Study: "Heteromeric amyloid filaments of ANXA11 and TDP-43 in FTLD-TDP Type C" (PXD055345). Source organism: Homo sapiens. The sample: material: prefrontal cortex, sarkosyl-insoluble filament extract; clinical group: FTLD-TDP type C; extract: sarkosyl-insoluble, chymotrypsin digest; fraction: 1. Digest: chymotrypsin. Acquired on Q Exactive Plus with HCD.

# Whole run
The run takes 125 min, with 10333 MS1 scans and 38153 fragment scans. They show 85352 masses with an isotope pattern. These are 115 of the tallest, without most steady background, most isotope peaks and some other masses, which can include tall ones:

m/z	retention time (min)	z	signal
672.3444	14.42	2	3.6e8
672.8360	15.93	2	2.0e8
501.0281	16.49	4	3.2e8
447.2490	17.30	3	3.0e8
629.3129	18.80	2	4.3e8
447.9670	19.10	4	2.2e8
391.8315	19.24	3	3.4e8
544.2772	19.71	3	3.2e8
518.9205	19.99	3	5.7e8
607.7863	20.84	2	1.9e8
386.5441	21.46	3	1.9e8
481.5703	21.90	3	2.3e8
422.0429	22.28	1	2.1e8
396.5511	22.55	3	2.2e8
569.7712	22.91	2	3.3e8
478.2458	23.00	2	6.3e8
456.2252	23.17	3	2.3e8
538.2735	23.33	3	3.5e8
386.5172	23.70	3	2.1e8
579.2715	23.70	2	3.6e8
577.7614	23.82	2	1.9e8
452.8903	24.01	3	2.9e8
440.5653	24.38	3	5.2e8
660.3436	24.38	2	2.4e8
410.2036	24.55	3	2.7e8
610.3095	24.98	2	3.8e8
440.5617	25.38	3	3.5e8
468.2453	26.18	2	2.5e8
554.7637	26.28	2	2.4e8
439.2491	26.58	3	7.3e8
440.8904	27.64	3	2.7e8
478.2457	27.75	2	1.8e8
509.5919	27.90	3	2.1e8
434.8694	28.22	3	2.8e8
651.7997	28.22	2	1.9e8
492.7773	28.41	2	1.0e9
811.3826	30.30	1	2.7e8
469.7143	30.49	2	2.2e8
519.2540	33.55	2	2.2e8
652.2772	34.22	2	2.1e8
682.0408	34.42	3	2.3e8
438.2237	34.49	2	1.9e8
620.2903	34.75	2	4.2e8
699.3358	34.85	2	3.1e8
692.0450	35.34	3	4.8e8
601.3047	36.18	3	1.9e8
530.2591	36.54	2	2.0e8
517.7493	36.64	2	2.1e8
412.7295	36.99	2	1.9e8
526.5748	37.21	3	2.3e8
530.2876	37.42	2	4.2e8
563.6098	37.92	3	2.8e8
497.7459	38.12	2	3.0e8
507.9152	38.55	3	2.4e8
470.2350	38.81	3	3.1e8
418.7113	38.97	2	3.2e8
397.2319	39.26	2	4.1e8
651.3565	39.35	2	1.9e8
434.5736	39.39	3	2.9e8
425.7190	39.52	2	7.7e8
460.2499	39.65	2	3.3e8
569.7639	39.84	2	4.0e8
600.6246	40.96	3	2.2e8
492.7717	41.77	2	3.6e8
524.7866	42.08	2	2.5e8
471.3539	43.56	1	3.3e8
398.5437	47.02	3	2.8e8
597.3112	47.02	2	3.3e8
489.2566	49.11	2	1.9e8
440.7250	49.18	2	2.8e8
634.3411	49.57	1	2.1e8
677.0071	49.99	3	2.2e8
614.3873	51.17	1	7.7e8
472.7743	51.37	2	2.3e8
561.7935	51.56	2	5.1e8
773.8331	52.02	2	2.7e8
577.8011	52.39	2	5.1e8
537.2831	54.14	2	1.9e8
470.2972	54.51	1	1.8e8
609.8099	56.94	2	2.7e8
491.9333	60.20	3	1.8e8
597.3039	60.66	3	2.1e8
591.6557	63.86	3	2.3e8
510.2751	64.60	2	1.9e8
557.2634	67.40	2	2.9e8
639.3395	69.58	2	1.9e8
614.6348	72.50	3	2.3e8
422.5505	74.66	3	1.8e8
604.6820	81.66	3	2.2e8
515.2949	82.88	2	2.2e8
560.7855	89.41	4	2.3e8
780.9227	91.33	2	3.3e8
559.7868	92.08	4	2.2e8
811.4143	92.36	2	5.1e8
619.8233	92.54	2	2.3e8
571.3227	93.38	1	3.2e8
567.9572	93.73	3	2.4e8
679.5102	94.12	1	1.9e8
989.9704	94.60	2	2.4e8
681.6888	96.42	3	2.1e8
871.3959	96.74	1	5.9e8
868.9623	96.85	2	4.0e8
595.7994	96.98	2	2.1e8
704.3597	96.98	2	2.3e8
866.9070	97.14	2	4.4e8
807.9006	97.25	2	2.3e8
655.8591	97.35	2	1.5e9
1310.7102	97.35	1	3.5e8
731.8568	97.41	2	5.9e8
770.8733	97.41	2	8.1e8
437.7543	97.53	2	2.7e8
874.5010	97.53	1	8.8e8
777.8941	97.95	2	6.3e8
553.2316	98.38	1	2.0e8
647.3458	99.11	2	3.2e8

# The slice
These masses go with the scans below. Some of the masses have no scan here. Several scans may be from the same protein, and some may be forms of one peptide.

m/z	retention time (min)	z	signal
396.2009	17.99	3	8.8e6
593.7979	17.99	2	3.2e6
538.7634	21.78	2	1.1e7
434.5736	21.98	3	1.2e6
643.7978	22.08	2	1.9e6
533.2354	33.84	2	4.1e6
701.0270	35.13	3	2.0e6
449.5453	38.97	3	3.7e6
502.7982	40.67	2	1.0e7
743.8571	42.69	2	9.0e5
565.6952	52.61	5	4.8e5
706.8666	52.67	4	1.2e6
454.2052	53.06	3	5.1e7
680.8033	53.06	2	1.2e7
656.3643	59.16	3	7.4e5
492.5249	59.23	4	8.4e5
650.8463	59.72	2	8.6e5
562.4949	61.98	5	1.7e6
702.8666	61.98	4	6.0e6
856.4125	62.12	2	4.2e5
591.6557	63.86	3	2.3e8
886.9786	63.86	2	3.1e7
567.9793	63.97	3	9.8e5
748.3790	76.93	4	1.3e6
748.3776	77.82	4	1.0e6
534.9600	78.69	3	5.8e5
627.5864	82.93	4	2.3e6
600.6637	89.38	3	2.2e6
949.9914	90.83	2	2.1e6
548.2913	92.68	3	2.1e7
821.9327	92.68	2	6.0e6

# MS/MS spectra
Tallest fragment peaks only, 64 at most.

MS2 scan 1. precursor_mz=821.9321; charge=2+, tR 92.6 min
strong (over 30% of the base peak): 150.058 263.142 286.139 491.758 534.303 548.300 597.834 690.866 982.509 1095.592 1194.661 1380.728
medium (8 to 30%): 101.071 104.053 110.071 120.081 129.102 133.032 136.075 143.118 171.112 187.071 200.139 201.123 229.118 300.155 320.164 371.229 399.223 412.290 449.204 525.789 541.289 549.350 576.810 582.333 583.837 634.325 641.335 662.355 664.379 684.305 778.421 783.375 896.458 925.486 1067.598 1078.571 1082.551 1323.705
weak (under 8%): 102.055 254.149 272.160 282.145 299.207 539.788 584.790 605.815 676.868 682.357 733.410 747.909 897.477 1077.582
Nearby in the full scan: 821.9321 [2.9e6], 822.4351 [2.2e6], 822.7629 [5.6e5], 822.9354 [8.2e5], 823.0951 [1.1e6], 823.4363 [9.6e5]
Best hit: AKVIHDNFGIVEGLM 0.99
Protein: Glyceraldehyde-3-phosphate dehydrogenase (GAPDH, P04406)
Peaks accounted for: b10 (1095.592); y1 (150.058); b10++ (548.300); int(VEG) (286.139); b13++ (690.866); b9 (982.509); b11 (1194.661); b13 (1380.728); b9++ (491.758); y2 (263.142); b11++ (597.834); int(GI-CO) (143.118); int(VE) (229.118); int(GI) (171.112); int(EGL) (300.155); int(EG) (187.071); b12++ (662.355); b12 (1323.705); b5 (549.350); b8 (925.486); Imm-F (120.081); a10 (1067.598); int(GIVE) (399.223); b2 (200.139); y4 (449.204); b6 (664.379); int(VE-CO) (201.123); Imm-M (104.053); b10-NH3 (1078.571); Imm-H (110.071); b7 (778.421); b4 (412.290); y3 (320.164); b13-NH3++ (682.357); b3 (299.207); int(EGL-H2O) (282.145); Imm-E (102.055); b10-H2O (1077.582); b10-NH3++ (539.788)

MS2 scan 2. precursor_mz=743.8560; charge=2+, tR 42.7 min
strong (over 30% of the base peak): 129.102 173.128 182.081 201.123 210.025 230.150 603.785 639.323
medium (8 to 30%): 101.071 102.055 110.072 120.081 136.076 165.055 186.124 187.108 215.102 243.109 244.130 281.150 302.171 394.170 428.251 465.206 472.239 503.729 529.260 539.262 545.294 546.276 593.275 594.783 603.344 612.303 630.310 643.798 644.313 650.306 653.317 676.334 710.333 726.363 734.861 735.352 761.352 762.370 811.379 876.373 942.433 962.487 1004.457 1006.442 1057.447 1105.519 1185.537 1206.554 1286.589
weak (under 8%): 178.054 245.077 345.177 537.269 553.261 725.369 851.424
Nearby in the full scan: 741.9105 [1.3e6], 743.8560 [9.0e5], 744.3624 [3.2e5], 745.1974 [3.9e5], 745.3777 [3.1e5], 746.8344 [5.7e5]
Best hit: SLTKDMTGKEDVY 0.99
Protein: Coatomer subunit gamma-2 (COPG2, Q9UBF2)
Peaks accounted for: a2 (173.128); b11++ (603.785); b2 (201.123); int(TK) (230.150); y1 (182.081); y5 (653.317); Imm-Y (136.076); y9 (1057.447); b5 (545.294); b12-H2O++ (644.313); y11++ (643.798); y2 (281.150); b10++ (546.276); b11-H2O++ (594.783); int(DV-CO) (187.108); parent-NH3++ (735.352); int(DV) (215.102); y11 (1286.589); y6 (710.333); b6 (676.334); y8 (942.433); y10 (1185.537); y10++ (593.275); int(KD) (244.130); int(GK) (186.124); b3 (302.171); b11 (1206.554); b9 (962.487); y7 (811.379); parent-H2O++ (734.861); Imm-E (102.055); int(KEDV) (472.239); int(ED) (245.077); b10-H2O++ (537.269); int(TKD) (345.177)

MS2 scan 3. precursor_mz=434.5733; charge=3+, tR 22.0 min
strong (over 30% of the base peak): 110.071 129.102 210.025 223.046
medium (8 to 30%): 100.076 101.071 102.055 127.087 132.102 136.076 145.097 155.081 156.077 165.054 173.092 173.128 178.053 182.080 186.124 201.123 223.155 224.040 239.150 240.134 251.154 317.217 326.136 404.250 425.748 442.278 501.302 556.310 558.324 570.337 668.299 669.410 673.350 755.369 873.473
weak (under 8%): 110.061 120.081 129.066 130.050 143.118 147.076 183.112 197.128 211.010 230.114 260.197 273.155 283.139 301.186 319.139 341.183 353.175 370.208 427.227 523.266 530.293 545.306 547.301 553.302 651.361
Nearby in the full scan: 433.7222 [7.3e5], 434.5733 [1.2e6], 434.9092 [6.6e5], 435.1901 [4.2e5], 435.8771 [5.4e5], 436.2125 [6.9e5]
Best hit: ATQKTVDGPSGKL 0.99
Protein: Glyceraldehyde-3-phosphate dehydrogenase (GAPDH, P04406)
Peaks accounted for: y5++ (251.154); a2 (145.097); b2 (173.092); y6 (558.324); y4 (404.250); y7 (673.350); y5 (501.302); Imm-Q (101.071); y11-H2O++ (556.310); b2-H2O (155.081); y3 (317.217); y1 (132.102); y9 (873.473); a3 (273.155); y2 (260.197); b3-H2O (283.139); parent++ (651.361); b5 (530.293); int(PSGK) (370.208)

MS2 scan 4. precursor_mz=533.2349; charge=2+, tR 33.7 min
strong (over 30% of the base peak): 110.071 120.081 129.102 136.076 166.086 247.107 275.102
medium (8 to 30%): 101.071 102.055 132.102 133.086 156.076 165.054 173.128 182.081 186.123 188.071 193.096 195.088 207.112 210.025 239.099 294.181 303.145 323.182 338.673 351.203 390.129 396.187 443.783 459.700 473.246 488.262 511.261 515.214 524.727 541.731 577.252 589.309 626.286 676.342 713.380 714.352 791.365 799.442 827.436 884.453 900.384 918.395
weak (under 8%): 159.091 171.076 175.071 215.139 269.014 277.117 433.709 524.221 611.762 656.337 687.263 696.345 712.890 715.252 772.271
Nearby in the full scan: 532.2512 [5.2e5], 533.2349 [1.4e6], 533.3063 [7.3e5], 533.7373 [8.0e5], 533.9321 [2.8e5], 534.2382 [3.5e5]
Best hit: (pyro)-QYDSTHGKF 0.99
Protein: Glyceraldehyde-3-phosphate dehydrogenase (GAPDH, P04406)
Peaks accounted for: Imm-F (120.081); a2 (247.107); Imm-H (110.071); Imm-Y (136.076); y1 (166.086); b2 (275.102); y3 (351.203); y4 (488.262); int(GK) (186.123); b3 (390.129); y6 (676.342); y7 (791.365); b8 (900.384); int(HGK) (323.182); y6++ (338.673); y5 (589.309); Imm-Q (101.071); y7++ (396.187); y2 (294.181); int(HG) (195.088)

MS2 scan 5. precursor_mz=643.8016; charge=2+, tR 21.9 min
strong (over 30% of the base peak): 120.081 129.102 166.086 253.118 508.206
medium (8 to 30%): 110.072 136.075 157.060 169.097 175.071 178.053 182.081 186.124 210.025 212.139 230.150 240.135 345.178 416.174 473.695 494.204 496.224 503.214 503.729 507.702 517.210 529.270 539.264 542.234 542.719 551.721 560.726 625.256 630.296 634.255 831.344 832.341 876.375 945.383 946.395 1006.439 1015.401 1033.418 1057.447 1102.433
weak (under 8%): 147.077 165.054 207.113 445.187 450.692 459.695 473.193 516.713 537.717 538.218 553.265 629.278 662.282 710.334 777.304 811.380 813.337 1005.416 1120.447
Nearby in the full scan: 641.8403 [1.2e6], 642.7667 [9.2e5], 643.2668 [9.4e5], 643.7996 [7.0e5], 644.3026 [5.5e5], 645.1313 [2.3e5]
Against scan 2, the neutral mass is about 200.11 Da lighter. The peaks in common include that scan's y1, y6, y7 and y9. Shifted by that mass, divided by the ion's charge: that scan's b5 to 345.178 (b3 here), b11 to 1006.439 (b9 here), b11++ to 503.729 (b9++ here).
Best hit: TKDMTGKEDVY 0.90
Protein: Coatomer subunit gamma-2 (COPG2, Q9UBF2)
Peaks accounted for: b2 (230.150); y9 (1057.447); y1 (182.081); Imm-Y (136.075); b9++ (503.729); b9 (1006.439); b3 (345.178); b2-H2O (212.139); y7 (811.380); b10++ (553.265); y6 (710.334)

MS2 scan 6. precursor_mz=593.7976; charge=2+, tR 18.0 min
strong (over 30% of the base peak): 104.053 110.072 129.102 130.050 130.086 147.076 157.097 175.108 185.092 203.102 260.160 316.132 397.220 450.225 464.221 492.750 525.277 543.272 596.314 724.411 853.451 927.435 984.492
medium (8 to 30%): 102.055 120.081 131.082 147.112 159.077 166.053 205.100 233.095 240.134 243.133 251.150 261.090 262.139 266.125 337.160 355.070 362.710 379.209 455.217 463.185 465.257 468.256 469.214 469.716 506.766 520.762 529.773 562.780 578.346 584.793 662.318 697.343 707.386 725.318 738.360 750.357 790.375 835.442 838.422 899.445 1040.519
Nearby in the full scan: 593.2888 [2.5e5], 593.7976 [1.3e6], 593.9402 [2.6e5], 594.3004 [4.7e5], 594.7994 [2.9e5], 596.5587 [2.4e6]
Best hit: TTMEKAGAHLQ 0.99
Protein: Glyceraldehyde-3-phosphate dehydrogenase (GAPDH, P04406)
Peaks accounted for: b2 (203.102); y1 (147.076); a2 (175.108); y6 (596.314); b9++ (464.221); y9 (984.492); y2 (260.160); y7 (724.411); y9++ (492.750); y8 (853.451); b9 (927.435); Imm-M (104.053); Imm-H (110.072); b3-H2O (316.132); b2-H2O (185.092); y5 (525.277); y1-NH3 (130.050); y3 (397.220); y10++ (543.272); int(ME) (261.090); y7-NH3 (707.386); b8 (790.375); b10 (1040.519); b4 (463.185); parent-H2O++ (584.793); int(TM) (233.095); int(HL) (251.150); int(TM-CO) (205.100); Imm-E (102.055); a9 (899.445); int(AGAH) (337.160); b10++ (520.762); b9-H2O++ (455.217); int(GAH) (266.125); y3-H2O (379.209); y7++ (362.710); y8-H2O (835.442); b6 (662.318); y4 (468.256); y2-NH3 (243.133)

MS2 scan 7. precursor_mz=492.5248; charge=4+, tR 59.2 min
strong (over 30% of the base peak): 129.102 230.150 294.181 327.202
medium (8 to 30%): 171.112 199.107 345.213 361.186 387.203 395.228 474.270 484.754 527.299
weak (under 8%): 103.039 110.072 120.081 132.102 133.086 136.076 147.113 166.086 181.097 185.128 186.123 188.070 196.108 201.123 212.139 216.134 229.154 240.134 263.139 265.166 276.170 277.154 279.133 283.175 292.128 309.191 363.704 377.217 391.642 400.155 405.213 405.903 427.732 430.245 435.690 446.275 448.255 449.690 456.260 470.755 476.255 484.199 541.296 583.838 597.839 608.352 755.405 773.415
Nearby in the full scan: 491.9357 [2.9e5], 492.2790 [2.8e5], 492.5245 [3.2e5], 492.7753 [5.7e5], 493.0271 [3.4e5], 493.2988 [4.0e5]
Best hit: RDGRGALQNIIPASTGAAKA 0.90
Protein: Glyceraldehyde-3-phosphate dehydrogenase (GAPDH, P04406)
Peaks accounted for: b9++ (484.754); b10++ (541.296); y9 (773.415); b8++ (427.732); b11++ (597.839); b7++ (363.704); y9-H2O (755.405); y2-NH3 (201.123)

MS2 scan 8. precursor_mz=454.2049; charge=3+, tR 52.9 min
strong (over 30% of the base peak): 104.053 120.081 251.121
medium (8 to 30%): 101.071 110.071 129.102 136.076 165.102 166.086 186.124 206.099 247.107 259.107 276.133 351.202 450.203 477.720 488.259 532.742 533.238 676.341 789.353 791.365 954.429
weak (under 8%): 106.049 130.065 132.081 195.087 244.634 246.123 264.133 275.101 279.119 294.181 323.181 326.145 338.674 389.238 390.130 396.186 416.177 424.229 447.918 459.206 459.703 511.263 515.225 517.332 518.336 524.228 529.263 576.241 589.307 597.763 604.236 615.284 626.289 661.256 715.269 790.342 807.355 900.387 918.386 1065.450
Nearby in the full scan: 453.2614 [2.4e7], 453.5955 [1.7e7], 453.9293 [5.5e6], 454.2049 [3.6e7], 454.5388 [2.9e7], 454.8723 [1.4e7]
Against scan 4, this peptide measures about 295.14 Da heavier. Recurring here: that scan's y2, y3, y4, y5, y6, y6++, y7 and y7++.
Best hit: MFQYDSTHGKF 0.99
Protein: Glyceraldehyde-3-phosphate dehydrogenase (GAPDH, P04406)
Peaks accounted for: Imm-F (120.081); a2 (251.121); Imm-M (104.053); y9-NH3++ (533.238); y8 (954.429); y9-H2O++ (532.742); int(FQ) (276.133); Imm-Y (136.076); y1 (166.086); y7 (791.365); y4 (488.259); Imm-Q (101.071); y3 (351.202); y6 (676.341); Imm-H (110.071); y8++ (477.720); int(HGK) (323.181); b2 (279.119); y6++ (338.674); y2 (294.181); y7++ (396.186); y9-NH3 (1065.450); y4++ (244.634); y5 (589.307); y10++ (615.284); int(HG) (195.087); int(STH) (326.145); int(THGK) (424.229)
Further peaks fit a co-eluting peptide: KGDDLQAIKKEL, charge 3, m/z 453.26; its peaks: b2 (186.124); y3 (389.238); b4 (416.177); y4 (517.332); b5 (529.263)

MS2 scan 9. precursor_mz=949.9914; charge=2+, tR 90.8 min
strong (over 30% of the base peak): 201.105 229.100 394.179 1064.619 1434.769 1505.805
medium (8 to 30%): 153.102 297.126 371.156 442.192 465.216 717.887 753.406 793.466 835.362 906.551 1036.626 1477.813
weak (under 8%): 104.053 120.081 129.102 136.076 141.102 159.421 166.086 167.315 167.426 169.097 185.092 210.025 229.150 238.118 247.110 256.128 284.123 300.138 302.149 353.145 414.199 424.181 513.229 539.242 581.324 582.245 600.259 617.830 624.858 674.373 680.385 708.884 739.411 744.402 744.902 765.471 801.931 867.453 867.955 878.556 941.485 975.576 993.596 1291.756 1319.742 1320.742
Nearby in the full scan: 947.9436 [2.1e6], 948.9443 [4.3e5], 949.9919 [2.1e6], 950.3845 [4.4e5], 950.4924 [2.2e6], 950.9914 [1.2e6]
Best hit: (pyro)-QGGAKRVIISAPSADAPMF 0.99
Protein: Glyceraldehyde-3-phosphate dehydrogenase (GAPDH, P04406)
Peaks accounted for: y3 (394.179); int(PM) (229.100); b16 (1505.805); int(PM-CO) (201.105); b15 (1434.769); b11 (1064.619); b15++ (717.887); y2 (297.126); y4 (465.216); int(PSAD) (371.156); b9 (906.551); y8 (835.362); int(PSADA) (442.192); b16++ (753.406); a11 (1036.626); b8 (793.466); a16 (1477.813); b17++ (801.931); Imm-M (104.053); b14 isotope (1320.742); b14 (1319.742); b16-H2O++ isotope (744.902); b16-H2O++ (744.402); int(AP) (169.097); b18++ isotope (867.955); a9 (878.556); b15-H2O++ (708.884); b18++ (867.453); b10-H2O (975.576); int(SAP-H2O) (238.118); parent-NH3++ (941.485); int(PS) (185.092); int(PSADAP) (539.242); Imm-F (120.081); int(SAP) (256.128); int(APM) (300.138); a8 (765.471); int(DAP) (284.123); b7 (680.385); int(AP-CO) (141.102); y1 (166.086); b13++ (624.858)

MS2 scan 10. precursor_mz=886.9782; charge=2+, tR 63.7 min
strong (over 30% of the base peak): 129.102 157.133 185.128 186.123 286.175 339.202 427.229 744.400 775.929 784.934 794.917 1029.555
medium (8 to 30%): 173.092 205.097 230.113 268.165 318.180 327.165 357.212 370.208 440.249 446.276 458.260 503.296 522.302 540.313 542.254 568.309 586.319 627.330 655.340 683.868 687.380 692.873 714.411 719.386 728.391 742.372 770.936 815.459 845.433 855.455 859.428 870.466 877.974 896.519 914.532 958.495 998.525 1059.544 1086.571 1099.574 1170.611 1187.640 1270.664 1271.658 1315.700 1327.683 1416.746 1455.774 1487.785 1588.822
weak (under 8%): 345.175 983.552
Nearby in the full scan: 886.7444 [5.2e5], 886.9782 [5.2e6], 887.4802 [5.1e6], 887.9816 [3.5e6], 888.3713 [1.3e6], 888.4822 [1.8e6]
Best hit: AITATQKTVDGPSGKLW 0.99
Protein: Glyceraldehyde-3-phosphate dehydrogenase (GAPDH, P04406)
Peaks accounted for: y7 (744.400); b16++ (784.934); b10 (1029.555); a2 (157.133); b2 (185.128); b3 (286.175); b16-H2O++ (775.929); b4-H2O (339.202); y15++ (794.917); int(GK) (186.123); y10 (1059.544); parent-H2O++ (877.974); b3-H2O (268.165); y2 (318.180); y8 (859.428); y11 (1187.640); b8 (815.459); b5 (458.260); int(PSGK) (370.208); b9 (914.532); y13 (1416.746); b9-H2O (896.519); y4 (503.296); b5-H2O (440.249); b14-H2O++ (655.340); b4 (357.212); b11 (1086.571); b6-H2O (568.309); b14 (1327.683); y1 (205.097); y12 (1315.700); y3 (446.276); int(TA) (173.092); b6 (586.319); y6 (687.380); y11-NH3 (1170.611); int(TQ) (230.113); y15 (1588.822); b15++ (728.391); y9 (958.495); b13 (1270.664); b15 (1455.774); b7 (714.411); b15-H2O++ (719.386); y14 (1487.785)

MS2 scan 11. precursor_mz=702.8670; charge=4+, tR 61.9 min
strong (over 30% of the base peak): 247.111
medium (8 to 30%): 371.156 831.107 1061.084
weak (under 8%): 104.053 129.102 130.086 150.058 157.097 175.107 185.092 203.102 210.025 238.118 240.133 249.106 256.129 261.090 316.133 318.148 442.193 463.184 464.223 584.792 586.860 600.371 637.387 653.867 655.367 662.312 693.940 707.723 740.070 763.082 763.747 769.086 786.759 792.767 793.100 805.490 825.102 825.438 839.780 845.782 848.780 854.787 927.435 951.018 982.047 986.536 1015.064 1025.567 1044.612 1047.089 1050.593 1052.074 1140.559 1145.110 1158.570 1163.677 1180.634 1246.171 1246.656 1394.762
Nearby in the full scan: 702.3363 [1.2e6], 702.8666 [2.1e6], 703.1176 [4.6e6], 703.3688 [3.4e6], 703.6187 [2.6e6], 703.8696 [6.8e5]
Against scan 6, the neutral mass is about 1621.86 Da heavier. Shared peaks include scan 6's b2, b4, b6, b9 and b9++.
Best hit: TTMEKAGAHLQGGAKRVIISAPSADAPM 0.99
Protein: Glyceraldehyde-3-phosphate dehydrogenase (GAPDH, P04406)
Peaks accounted for: y2 (247.111); b25+++ (831.107); int(PSAD) (371.156); b21++ (1061.084); b21+++ (707.723); b26+++ (854.787); b2 (203.102); int(PSADA) (442.193); b23+++ (769.086); a2 (175.107); b2-H2O (185.092); b21-H2O++ (1052.074); y3 (318.148); b24+++ isotope (793.100); b3-H2O (316.133); Imm-M (104.053); b9++ (464.223); b19++ (982.047); b4 (463.184); y1 (150.058); b11++ (584.792); b24+++ (792.767); b22+++ (740.070); b6 (662.312); b9 (927.435); int(ME) (261.090); int(SAP) (256.129); int(SAP-H2O) (238.118); b20++ (1025.567)

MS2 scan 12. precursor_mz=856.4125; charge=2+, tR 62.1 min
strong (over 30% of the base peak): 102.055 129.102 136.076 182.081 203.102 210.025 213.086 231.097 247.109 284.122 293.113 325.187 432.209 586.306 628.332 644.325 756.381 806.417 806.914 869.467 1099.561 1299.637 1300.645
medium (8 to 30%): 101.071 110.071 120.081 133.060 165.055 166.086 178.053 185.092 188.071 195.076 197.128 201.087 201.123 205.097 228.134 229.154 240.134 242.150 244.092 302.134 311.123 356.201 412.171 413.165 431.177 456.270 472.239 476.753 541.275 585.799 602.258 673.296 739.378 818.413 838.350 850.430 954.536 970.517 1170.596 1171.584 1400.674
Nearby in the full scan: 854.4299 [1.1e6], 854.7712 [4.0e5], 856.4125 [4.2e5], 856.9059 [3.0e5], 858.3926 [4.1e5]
Best hit: KSSEPVQLTEAETEY at M+1 0.90
Protein: Coatomer subunit gamma-2 (COPG2, Q9UBF2)
Peaks accounted for: y2-H2O (293.113); y1 (182.081); Imm-Y (136.076); b10 (1099.561); Imm-E (102.055); b7 (756.381); b4 (432.209); b8 (869.467); b6 (628.332); b12 isotope (1300.645); int(PVQ) (325.187); b12 (1299.637); int(TEA-H2O) (284.122); b11++ isotope (586.306); b9 (970.517); Imm-Q (101.071); y3 (412.171); b11 (1170.596); b10-H2O++ (541.275); b9-H2O++ (476.753); int(TEAE) (431.177); b11++ (585.799); int(TEA) (302.134); int(QLTE) (472.239); y2 (311.123); b13 (1400.674)

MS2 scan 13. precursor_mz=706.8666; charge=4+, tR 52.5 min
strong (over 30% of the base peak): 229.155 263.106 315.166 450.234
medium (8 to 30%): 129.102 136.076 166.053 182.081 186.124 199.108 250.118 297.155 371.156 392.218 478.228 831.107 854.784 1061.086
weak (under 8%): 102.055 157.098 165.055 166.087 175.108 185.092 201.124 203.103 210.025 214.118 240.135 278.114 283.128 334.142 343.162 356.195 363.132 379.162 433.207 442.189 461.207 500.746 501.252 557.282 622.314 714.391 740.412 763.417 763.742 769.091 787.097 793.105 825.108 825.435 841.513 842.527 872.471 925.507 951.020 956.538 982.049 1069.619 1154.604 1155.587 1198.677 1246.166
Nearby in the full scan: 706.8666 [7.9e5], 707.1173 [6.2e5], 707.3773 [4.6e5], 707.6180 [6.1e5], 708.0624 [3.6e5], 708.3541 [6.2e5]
Relative to scan 11, the neutral mass is about 16.00 Da heavier. The peaks in common include scan 11's b2, b19++, b21++, b23+++, b25+++ and b26+++. Moved by the same mass: that scan's y1 to 166.053, y2 to 263.106.
Best hit: TTMEKAGAHLQGGAKRVIISAPSADAPM(ox) 0.90
Protein: Glyceraldehyde-3-phosphate dehydrogenase (GAPDH, P04406)
Peaks accounted for: y2 (263.106); b25+++ (831.107); y1 (166.053); int(PSAD) (371.156); b21++ (1061.086); y2-CH4SO (199.108); b26+++ (854.784); int(SAPS) (343.162); b3 (334.142); b2 (203.103); b2-H2O (185.092); b23+++ (769.091); Imm-E (102.055); a2 (175.108); b19++ (982.049); b25++ (1246.166); int(LQGG) (356.195); b18++ (925.507)

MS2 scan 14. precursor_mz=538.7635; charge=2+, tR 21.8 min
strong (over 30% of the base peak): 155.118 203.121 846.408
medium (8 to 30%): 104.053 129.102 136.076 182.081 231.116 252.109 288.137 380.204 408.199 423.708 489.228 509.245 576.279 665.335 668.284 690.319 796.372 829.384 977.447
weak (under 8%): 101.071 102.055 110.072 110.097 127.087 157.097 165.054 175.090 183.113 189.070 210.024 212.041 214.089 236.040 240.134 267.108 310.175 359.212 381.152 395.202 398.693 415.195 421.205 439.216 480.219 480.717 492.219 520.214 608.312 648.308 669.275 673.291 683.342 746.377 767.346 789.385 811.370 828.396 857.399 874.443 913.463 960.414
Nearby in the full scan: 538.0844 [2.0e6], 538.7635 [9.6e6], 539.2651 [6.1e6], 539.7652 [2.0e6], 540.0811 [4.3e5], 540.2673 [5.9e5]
Best hit: VMGVNHEKY 0.99
Protein: Glyceraldehyde-3-phosphate dehydrogenase (GAPDH, P04406)
Peaks accounted for: a2 (203.121); y7 (846.408); y8 (977.447); y8++ (489.228); int(GV-CO) (129.102); b2 (231.116); Imm-M (104.053); b3 (288.137); y5 (690.319); Imm-Y (136.076); y4 (576.279); y1 (182.081); y7++ (423.708); int(NHEK) (509.245); int(GVNH) (408.199); int(NH) (252.109); y7-NH3 (829.384); y6++ (395.202); y2 (310.175); Imm-H (110.072); int(NHE) (381.152); int(HE) (267.108); y8-NH3 (960.414); y8-NH3++ (480.717); y8-H2O++ (480.219); y6 (789.385); y3 (439.216); int(MG) (189.070); b7 (767.346); y7-H2O (828.396); y3-H2O (421.205); y7-NH3++ (415.195); y5-NH3 (673.291); Imm-E (102.055); int(GV) (157.097)

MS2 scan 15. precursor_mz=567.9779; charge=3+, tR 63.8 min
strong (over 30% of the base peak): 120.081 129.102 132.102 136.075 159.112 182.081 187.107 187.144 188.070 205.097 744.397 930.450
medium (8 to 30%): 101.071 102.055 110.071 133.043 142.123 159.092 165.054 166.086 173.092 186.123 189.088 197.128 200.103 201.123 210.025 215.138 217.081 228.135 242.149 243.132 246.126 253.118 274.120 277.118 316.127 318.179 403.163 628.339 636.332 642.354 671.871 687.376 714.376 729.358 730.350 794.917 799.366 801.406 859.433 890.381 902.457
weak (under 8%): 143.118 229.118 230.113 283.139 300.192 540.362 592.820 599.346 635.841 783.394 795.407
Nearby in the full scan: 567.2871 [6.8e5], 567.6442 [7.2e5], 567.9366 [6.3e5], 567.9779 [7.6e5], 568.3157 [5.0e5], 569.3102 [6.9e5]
Compared with scan 10, this peptide measures about 71.03 Da lighter. Recurring here: that scan's y1, y2, y6, y7, y8 and y15++. Shifted by that mass: scan 10's b3 to 215.138 (b2 here).
Best hit: ITATQKTVDGPSGKLW 0.90
Protein: Glyceraldehyde-3-phosphate dehydrogenase (GAPDH, P04406)
Peaks accounted for: y1 (205.097); y7 (744.397); a2 (187.144); b2-H2O (197.128); Imm-Q (101.071); Imm-W (159.092); b2 (215.138); y15++ (794.917); y8 (859.433); y2 (318.179); y6 (687.376)

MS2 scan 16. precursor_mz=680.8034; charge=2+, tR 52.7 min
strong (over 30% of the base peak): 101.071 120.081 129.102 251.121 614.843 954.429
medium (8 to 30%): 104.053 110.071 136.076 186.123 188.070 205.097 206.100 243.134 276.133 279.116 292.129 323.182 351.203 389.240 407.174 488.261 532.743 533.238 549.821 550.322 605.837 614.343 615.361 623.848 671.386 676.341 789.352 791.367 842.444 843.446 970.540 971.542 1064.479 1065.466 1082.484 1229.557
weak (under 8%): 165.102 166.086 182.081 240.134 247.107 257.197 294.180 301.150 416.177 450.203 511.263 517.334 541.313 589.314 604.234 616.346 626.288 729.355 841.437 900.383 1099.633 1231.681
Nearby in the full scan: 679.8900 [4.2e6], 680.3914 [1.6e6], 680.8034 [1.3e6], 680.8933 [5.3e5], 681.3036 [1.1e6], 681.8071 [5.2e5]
The same neutral mass as scan 8, in a different charge state and at about the same time. Shared peaks include that scan's y1, y2, y3, y4, y5, y6, y7 and y8.
Best hit: MFQYDSTHGKF 0.99
Protein: Glyceraldehyde-3-phosphate dehydrogenase (GAPDH, P04406)
Peaks accounted for: a2 (251.121); y8 (954.429); Imm-F (120.081); Imm-Q (101.071); Imm-M (104.053); b2 (279.116); y9-NH3 (1065.466); y9-NH3++ (533.238); y7 (791.367); y9 (1082.484); y9-H2O++ (532.743); b3 (407.174); int(FQ) (276.133); y4 (488.261); y6 (676.341); int(QY) (292.129); y3 (351.203); Imm-H (110.071); y9-H2O (1064.479); int(HGK) (323.182); Imm-Y (136.076); y10 (1229.557); y1 (166.086); y2 (294.180); y5 (589.314)
Further peaks fit a co-eluting peptide: KGDDLQAIKKEL, charge 2, m/z 679.39; its peaks: b2 (186.123); b3 (301.150); y3 (389.240); b4 (416.177); y4 (517.334); b8 (841.437)

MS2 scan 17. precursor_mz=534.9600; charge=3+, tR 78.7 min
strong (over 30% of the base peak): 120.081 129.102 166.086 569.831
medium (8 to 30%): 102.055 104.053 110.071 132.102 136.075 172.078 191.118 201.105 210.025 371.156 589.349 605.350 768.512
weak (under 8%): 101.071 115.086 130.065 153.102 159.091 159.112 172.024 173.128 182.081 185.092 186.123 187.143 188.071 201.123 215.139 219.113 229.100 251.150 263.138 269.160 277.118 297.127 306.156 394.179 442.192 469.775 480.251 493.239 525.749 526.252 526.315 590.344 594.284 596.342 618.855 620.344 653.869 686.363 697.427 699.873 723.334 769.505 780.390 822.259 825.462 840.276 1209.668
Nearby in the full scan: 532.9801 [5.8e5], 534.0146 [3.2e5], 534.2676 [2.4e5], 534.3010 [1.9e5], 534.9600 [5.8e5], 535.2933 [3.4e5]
Compared with scan 9, the neutral mass is about 296.11 Da lighter. Shared peaks include scan 9's y1, y2 and y3. Shifted by that mass, divided by the ion's charge: that scan's b11 to 768.512 (b7 here), b15++ to 569.831 (b11++ here), b16++ to 605.350 (b12++ here).
Best hit: KRVIISAPSADAPMF 0.90
Protein: Glyceraldehyde-3-phosphate dehydrogenase (GAPDH, P04406)
Peaks accounted for: Imm-F (120.081); y1 (166.086); b11++ (569.831); b12++ (605.350); int(PSAD) (371.156); b7 (768.512); Imm-M (104.053); int(PM-CO) (201.105); int(PM) (229.100); int(PSADA) (442.192); y3 (394.179); y2 (297.127); b12-H2O++ (596.342); int(IS) (201.123); int(IS-CO) (173.128); int(PS) (185.092)

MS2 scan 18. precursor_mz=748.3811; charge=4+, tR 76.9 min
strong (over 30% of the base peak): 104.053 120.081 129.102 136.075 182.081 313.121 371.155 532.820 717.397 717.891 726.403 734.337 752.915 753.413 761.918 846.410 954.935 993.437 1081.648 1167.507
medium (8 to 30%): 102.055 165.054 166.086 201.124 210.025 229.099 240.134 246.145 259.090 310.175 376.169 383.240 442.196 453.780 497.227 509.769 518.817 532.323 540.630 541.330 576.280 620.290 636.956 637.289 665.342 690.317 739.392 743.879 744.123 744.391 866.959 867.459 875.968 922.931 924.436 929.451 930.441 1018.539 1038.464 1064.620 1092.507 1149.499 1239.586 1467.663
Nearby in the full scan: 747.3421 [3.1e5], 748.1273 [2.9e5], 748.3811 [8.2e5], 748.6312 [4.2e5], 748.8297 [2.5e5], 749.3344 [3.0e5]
Best hit: QGGAKRVIISAPSADAPMFVM(ox)GVNHEKY at M+1 0.90
Protein: Glyceraldehyde-3-phosphate dehydrogenase (GAPDH, P04406)
Peaks accounted for: Imm-F (120.081); b16++ (761.918); y1 (182.081); b16-NH3++ (753.413); b15++ (726.403); b16-H2O++ (752.915); y8 (993.437); y12++ (734.337); Imm-M (104.053); y7 (846.410); int(PSAD) (371.155); b15-NH3++ (717.891); Imm-Y (136.075); b11 (1081.648); b15-H2O++ (717.397); b11-NH3++ (532.820); y17++ (954.935); y9 (1092.507); b11-H2O++ (532.323); b18++ (875.968); b18-NH3++ (867.459); parent-NH3++++ (743.879); y10 (1239.586); y17+++ isotope (637.289); y5 (690.317); Imm-E (102.055); y8-CH4SO (929.451); y2 (310.175); b18-H2O++ (866.959); b11-NH3 (1064.620); y12 (1467.663); parent-NH3++++ isotope (744.123); int(IS) (201.124); b9-NH3++ (453.780); y17+++ (636.956); int(PM) (229.099); b17+++ (540.630); y4 (576.280); b11++ (541.330); int(PMF) (376.169); y8++ (497.227); y17-CH4SO++ (922.931); y10++ (620.290)

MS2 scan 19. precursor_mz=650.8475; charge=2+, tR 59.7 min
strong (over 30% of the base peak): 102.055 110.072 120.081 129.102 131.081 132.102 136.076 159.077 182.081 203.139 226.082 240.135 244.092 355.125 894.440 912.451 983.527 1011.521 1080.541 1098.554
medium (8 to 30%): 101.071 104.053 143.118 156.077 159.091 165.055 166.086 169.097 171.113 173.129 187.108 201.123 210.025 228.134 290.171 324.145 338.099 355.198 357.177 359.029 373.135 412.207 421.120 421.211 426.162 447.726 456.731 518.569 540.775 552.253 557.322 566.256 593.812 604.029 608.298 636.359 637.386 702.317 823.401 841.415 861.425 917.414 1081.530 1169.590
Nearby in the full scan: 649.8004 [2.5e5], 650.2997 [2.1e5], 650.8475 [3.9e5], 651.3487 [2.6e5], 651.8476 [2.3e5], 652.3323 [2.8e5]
Best hit: ENEAVRAAAVSAL 0.99
Protein: Coatomer subunit gamma-2 (COPG2, Q9UBF2)
Peaks accounted for: int(SA) (159.077); b10 (1011.521); b9 (912.451); y1 (132.102); y2 (203.139); b2 (244.092); a10 (983.527); b9-H2O (894.440); int(SA-CO) (131.081); b11 (1098.554); a1 (102.055); b2-H2O (226.082); b3-H2O (355.125); b11-H2O (1080.541); y3 (290.171); b3 (373.135); b8-H2O (823.401); b8 (841.415); b12 (1169.590); b9++ (456.731); int(VS-H2O) (169.097); b11-H2O++ (540.775); b9-H2O++ (447.726); b4-H2O (426.162); int(VS) (187.108); int(AV) (171.113); b8-H2O++ (412.207); b11-NH3 (1081.530); b8++ (421.211); int(AV-CO) (143.118)

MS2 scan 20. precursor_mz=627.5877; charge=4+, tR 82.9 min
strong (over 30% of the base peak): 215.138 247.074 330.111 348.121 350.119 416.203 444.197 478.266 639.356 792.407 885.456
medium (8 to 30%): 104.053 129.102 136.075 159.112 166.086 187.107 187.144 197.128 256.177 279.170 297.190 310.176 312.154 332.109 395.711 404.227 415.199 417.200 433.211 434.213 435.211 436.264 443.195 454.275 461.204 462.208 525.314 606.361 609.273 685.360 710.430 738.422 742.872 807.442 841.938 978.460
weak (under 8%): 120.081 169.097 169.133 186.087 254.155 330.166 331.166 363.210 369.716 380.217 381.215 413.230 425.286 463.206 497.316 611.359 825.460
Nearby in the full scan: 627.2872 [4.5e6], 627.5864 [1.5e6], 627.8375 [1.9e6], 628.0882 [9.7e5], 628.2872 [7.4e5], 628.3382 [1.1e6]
Best hit: RVPTANVSVVDLTC(triox)RLEKPAKY 0.80
Protein: Glyceraldehyde-3-phosphate dehydrogenase (GAPDH, P04406), if the peptide is right
Peaks accounted for: b6 (639.356); y15++ (885.456); y13++ (792.407); y4 (478.266); y12++ (742.872); b5 (525.314); y5 (606.361); int(KPA) (297.190); y11++ (685.360); b8-H2O (807.442); b4 (454.275); int(DLT-H2O) (312.154); y14++ (841.938); y2 (310.176); b8-H2O++ (404.227); b7 (738.422); a7 (710.430); b4-H2O (436.264); b2 (256.177); Imm-Y (136.075); b8 (825.460); y3 (381.215); int(DLT) (330.166); int(KPAK) (425.286); b2-NH3++ (120.081); a6 (611.359); b7++ (369.716); b8++ (413.230); b5-H2O++ (254.155); a5 (497.316)

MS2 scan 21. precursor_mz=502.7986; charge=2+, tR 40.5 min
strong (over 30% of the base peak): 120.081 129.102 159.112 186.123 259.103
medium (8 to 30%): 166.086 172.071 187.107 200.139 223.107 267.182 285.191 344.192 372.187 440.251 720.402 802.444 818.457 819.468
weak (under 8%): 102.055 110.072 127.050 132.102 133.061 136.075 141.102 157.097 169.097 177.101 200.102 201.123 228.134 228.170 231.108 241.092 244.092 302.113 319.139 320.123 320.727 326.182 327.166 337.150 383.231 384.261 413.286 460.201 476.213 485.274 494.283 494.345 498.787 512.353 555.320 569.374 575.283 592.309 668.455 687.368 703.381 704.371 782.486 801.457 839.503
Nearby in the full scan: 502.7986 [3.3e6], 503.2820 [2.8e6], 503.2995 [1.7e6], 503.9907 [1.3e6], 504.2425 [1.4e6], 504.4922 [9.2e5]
Best hit: GKVKVGVNGF 0.99
Protein: Glyceraldehyde-3-phosphate dehydrogenase (GAPDH, P04406)
Peaks accounted for: b2 (186.123); Imm-F (120.081); y1 (166.086); y8 (819.468); y2 (223.107); b3 (285.191); y7 (720.402); y8-NH3 (802.444); b3-H2O (267.182); parent-NH3++ (494.283); y7-NH3 (703.381); b8 (782.486); b2-NH3 (169.097); b5 (512.353); int(VKVG) (384.261); b4 (413.286); y6-NH3 (575.283); b9 (839.503); y3 (337.150); y3-H2O (319.139); y3-NH3 (320.123); b8-NH3++ (383.231); b6 (569.374); b5-H2O (494.345); y5-NH3 (476.213); y6 (592.309)

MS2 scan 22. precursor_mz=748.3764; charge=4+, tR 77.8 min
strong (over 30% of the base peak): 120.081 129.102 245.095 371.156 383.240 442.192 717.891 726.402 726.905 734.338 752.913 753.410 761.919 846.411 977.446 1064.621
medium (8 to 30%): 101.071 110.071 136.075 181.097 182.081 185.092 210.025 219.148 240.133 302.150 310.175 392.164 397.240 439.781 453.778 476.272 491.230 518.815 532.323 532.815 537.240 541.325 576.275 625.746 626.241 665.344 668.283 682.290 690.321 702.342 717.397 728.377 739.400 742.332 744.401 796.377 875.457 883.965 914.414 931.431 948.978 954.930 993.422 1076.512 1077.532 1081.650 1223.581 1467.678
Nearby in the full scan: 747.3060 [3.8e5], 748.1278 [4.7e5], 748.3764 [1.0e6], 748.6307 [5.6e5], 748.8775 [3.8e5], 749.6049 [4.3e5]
Best hit: QGGAKRVIISAPSADAPM(ox)FVMGVNHEKY at M+1 0.90
Protein: Glyceraldehyde-3-phosphate dehydrogenase (GAPDH, P04406)
Peaks accounted for: Imm-F (120.081); b16++ (761.919); b16-NH3++ (753.410); int(PM(ox)) (245.095); y8 (977.446); y7 (846.411); b15-NH3++ (717.891); int(PSAD) (371.156); b15++ isotope (726.905); b16-H2O++ (752.913); b11-NH3 (1064.621); b15++ (726.402); y12++ (734.338); int(PSADA) (442.192); b11-NH3++ (532.815); y2 (310.175); Imm-Y (136.075); y5 (690.321); b18-NH3++ (875.457); y1 (182.081); y10 (1223.581); b11 (1081.650); y9 (1076.512); b18++ (883.965); y17++ (954.930); b15-H2O++ (717.397); int(PM(ox)F) (392.164); b11++ (541.325); int(PS) (185.092); b9-NH3++ (453.778); y4 (576.275); b11-H2O++ (532.323); y12 (1467.678); Imm-H (110.071); y12-CH4SO++ (702.342); b8-NH3++ (397.240); int(PM(ox)FV) (491.230); a1 (101.071); b19-NH3++ (948.978)

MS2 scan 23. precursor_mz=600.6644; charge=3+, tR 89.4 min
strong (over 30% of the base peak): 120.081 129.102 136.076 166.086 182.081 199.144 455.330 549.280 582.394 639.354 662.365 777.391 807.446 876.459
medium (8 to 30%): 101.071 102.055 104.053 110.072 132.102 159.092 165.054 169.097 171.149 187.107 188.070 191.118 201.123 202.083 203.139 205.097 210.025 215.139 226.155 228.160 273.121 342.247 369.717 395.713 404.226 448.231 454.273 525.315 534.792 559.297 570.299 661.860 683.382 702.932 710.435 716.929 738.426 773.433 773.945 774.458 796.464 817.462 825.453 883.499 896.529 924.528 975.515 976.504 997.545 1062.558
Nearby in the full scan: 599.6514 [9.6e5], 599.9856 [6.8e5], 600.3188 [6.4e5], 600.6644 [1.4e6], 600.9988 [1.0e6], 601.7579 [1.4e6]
Best hit: RVPTANVSVVDLTC(cam)RL 0.99
Protein: Glyceraldehyde-3-phosphate dehydrogenase (GAPDH, P04406)
Peaks accounted for: b2-NH3++ (120.081); b6 (639.354); y6 (777.391); y7 (876.459); y5 (662.365); b8-H2O (807.446); y4 (549.280); int(VV) (199.144); b8-H2O++ (404.226); int(VV-CO) (171.149); b9 (924.528); b8 (825.453); y9 (1062.558); y8 (975.515); y1 (132.102); b5 (525.315); int(VS) (187.107); a9 (896.529); b7 (738.426); int(VS-H2O) (169.097); y3 (448.231); b4 (454.273); int(LT) (215.139); b7++ (369.717)

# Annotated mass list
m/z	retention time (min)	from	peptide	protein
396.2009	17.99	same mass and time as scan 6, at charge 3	TTMEKAGAHLQ	GAPDH
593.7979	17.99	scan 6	TTMEKAGAHLQ	GAPDH
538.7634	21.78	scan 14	VMGVNHEKY	GAPDH
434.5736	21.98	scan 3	ATQKTVDGPSGKL	GAPDH
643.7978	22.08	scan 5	TKDMTGKEDVY	COPG2
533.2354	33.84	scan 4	(pyro)-QYDSTHGKF	GAPDH
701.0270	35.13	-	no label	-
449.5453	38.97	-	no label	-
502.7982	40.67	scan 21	GKVKVGVNGF	GAPDH
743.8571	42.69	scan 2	SLTKDMTGKEDVY	COPG2
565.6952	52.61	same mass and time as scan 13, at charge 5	TTMEKAGAHLQGGAKRVIISAPSADAPM(ox)	GAPDH
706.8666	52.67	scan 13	TTMEKAGAHLQGGAKRVIISAPSADAPM(ox)	GAPDH
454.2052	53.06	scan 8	MFQYDSTHGKF	GAPDH
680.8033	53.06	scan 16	MFQYDSTHGKF	GAPDH
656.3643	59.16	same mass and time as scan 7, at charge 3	RDGRGALQNIIPASTGAAKA	GAPDH
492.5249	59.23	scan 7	RDGRGALQNIIPASTGAAKA	GAPDH
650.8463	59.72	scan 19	ENEAVRAAAVSAL	COPG2
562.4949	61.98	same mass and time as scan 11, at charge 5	TTMEKAGAHLQGGAKRVIISAPSADAPM	GAPDH
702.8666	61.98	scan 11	TTMEKAGAHLQGGAKRVIISAPSADAPM	GAPDH
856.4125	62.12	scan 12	KSSEPVQLTEAETEY at M+1	COPG2
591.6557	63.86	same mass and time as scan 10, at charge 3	AITATQKTVDGPSGKLW	GAPDH
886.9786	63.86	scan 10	AITATQKTVDGPSGKLW	GAPDH
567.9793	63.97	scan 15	ITATQKTVDGPSGKLW	GAPDH
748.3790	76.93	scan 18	QGGAKRVIISAPSADAPMFVM(ox)GVNHEKY at M+1	GAPDH
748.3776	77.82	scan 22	QGGAKRVIISAPSADAPM(ox)FVMGVNHEKY at M+1	GAPDH
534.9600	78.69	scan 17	KRVIISAPSADAPMF	GAPDH
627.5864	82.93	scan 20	RVPTANVSVVDLTC(triox)RLEKPAKY (uncertain)	GAPDH, if the peptide is right
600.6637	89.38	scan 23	RVPTANVSVVDLTC(cam)RL	GAPDH
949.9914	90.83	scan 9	(pyro)-QGGAKRVIISAPSADAPMF	GAPDH
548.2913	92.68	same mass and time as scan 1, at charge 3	AKVIHDNFGIVEGLM	GAPDH
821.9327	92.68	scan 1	AKVIHDNFGIVEGLM	GAPDH

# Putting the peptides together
- Scans 1, 3, 4, 6, 7, 8, 9, 10, 11, 13, 14, 15, 16, 17, 18, 21, 22 and 23: 15 peptides of Glyceraldehyde-3-phosphate dehydrogenase (GAPDH, P04406). These scans cover residues 2-11, 46-56, 103-140, 161-175, 180-216 and 234-249 of its 335 residues. Scan 20 may belong here too.
- Scans 2, 5, 12 and 19: 4 peptides of Coatomer subunit gamma-2 (COPG2, Q9UBF2). These scans cover residues 108-120, 483-495 and 629-643 of its 871 residues.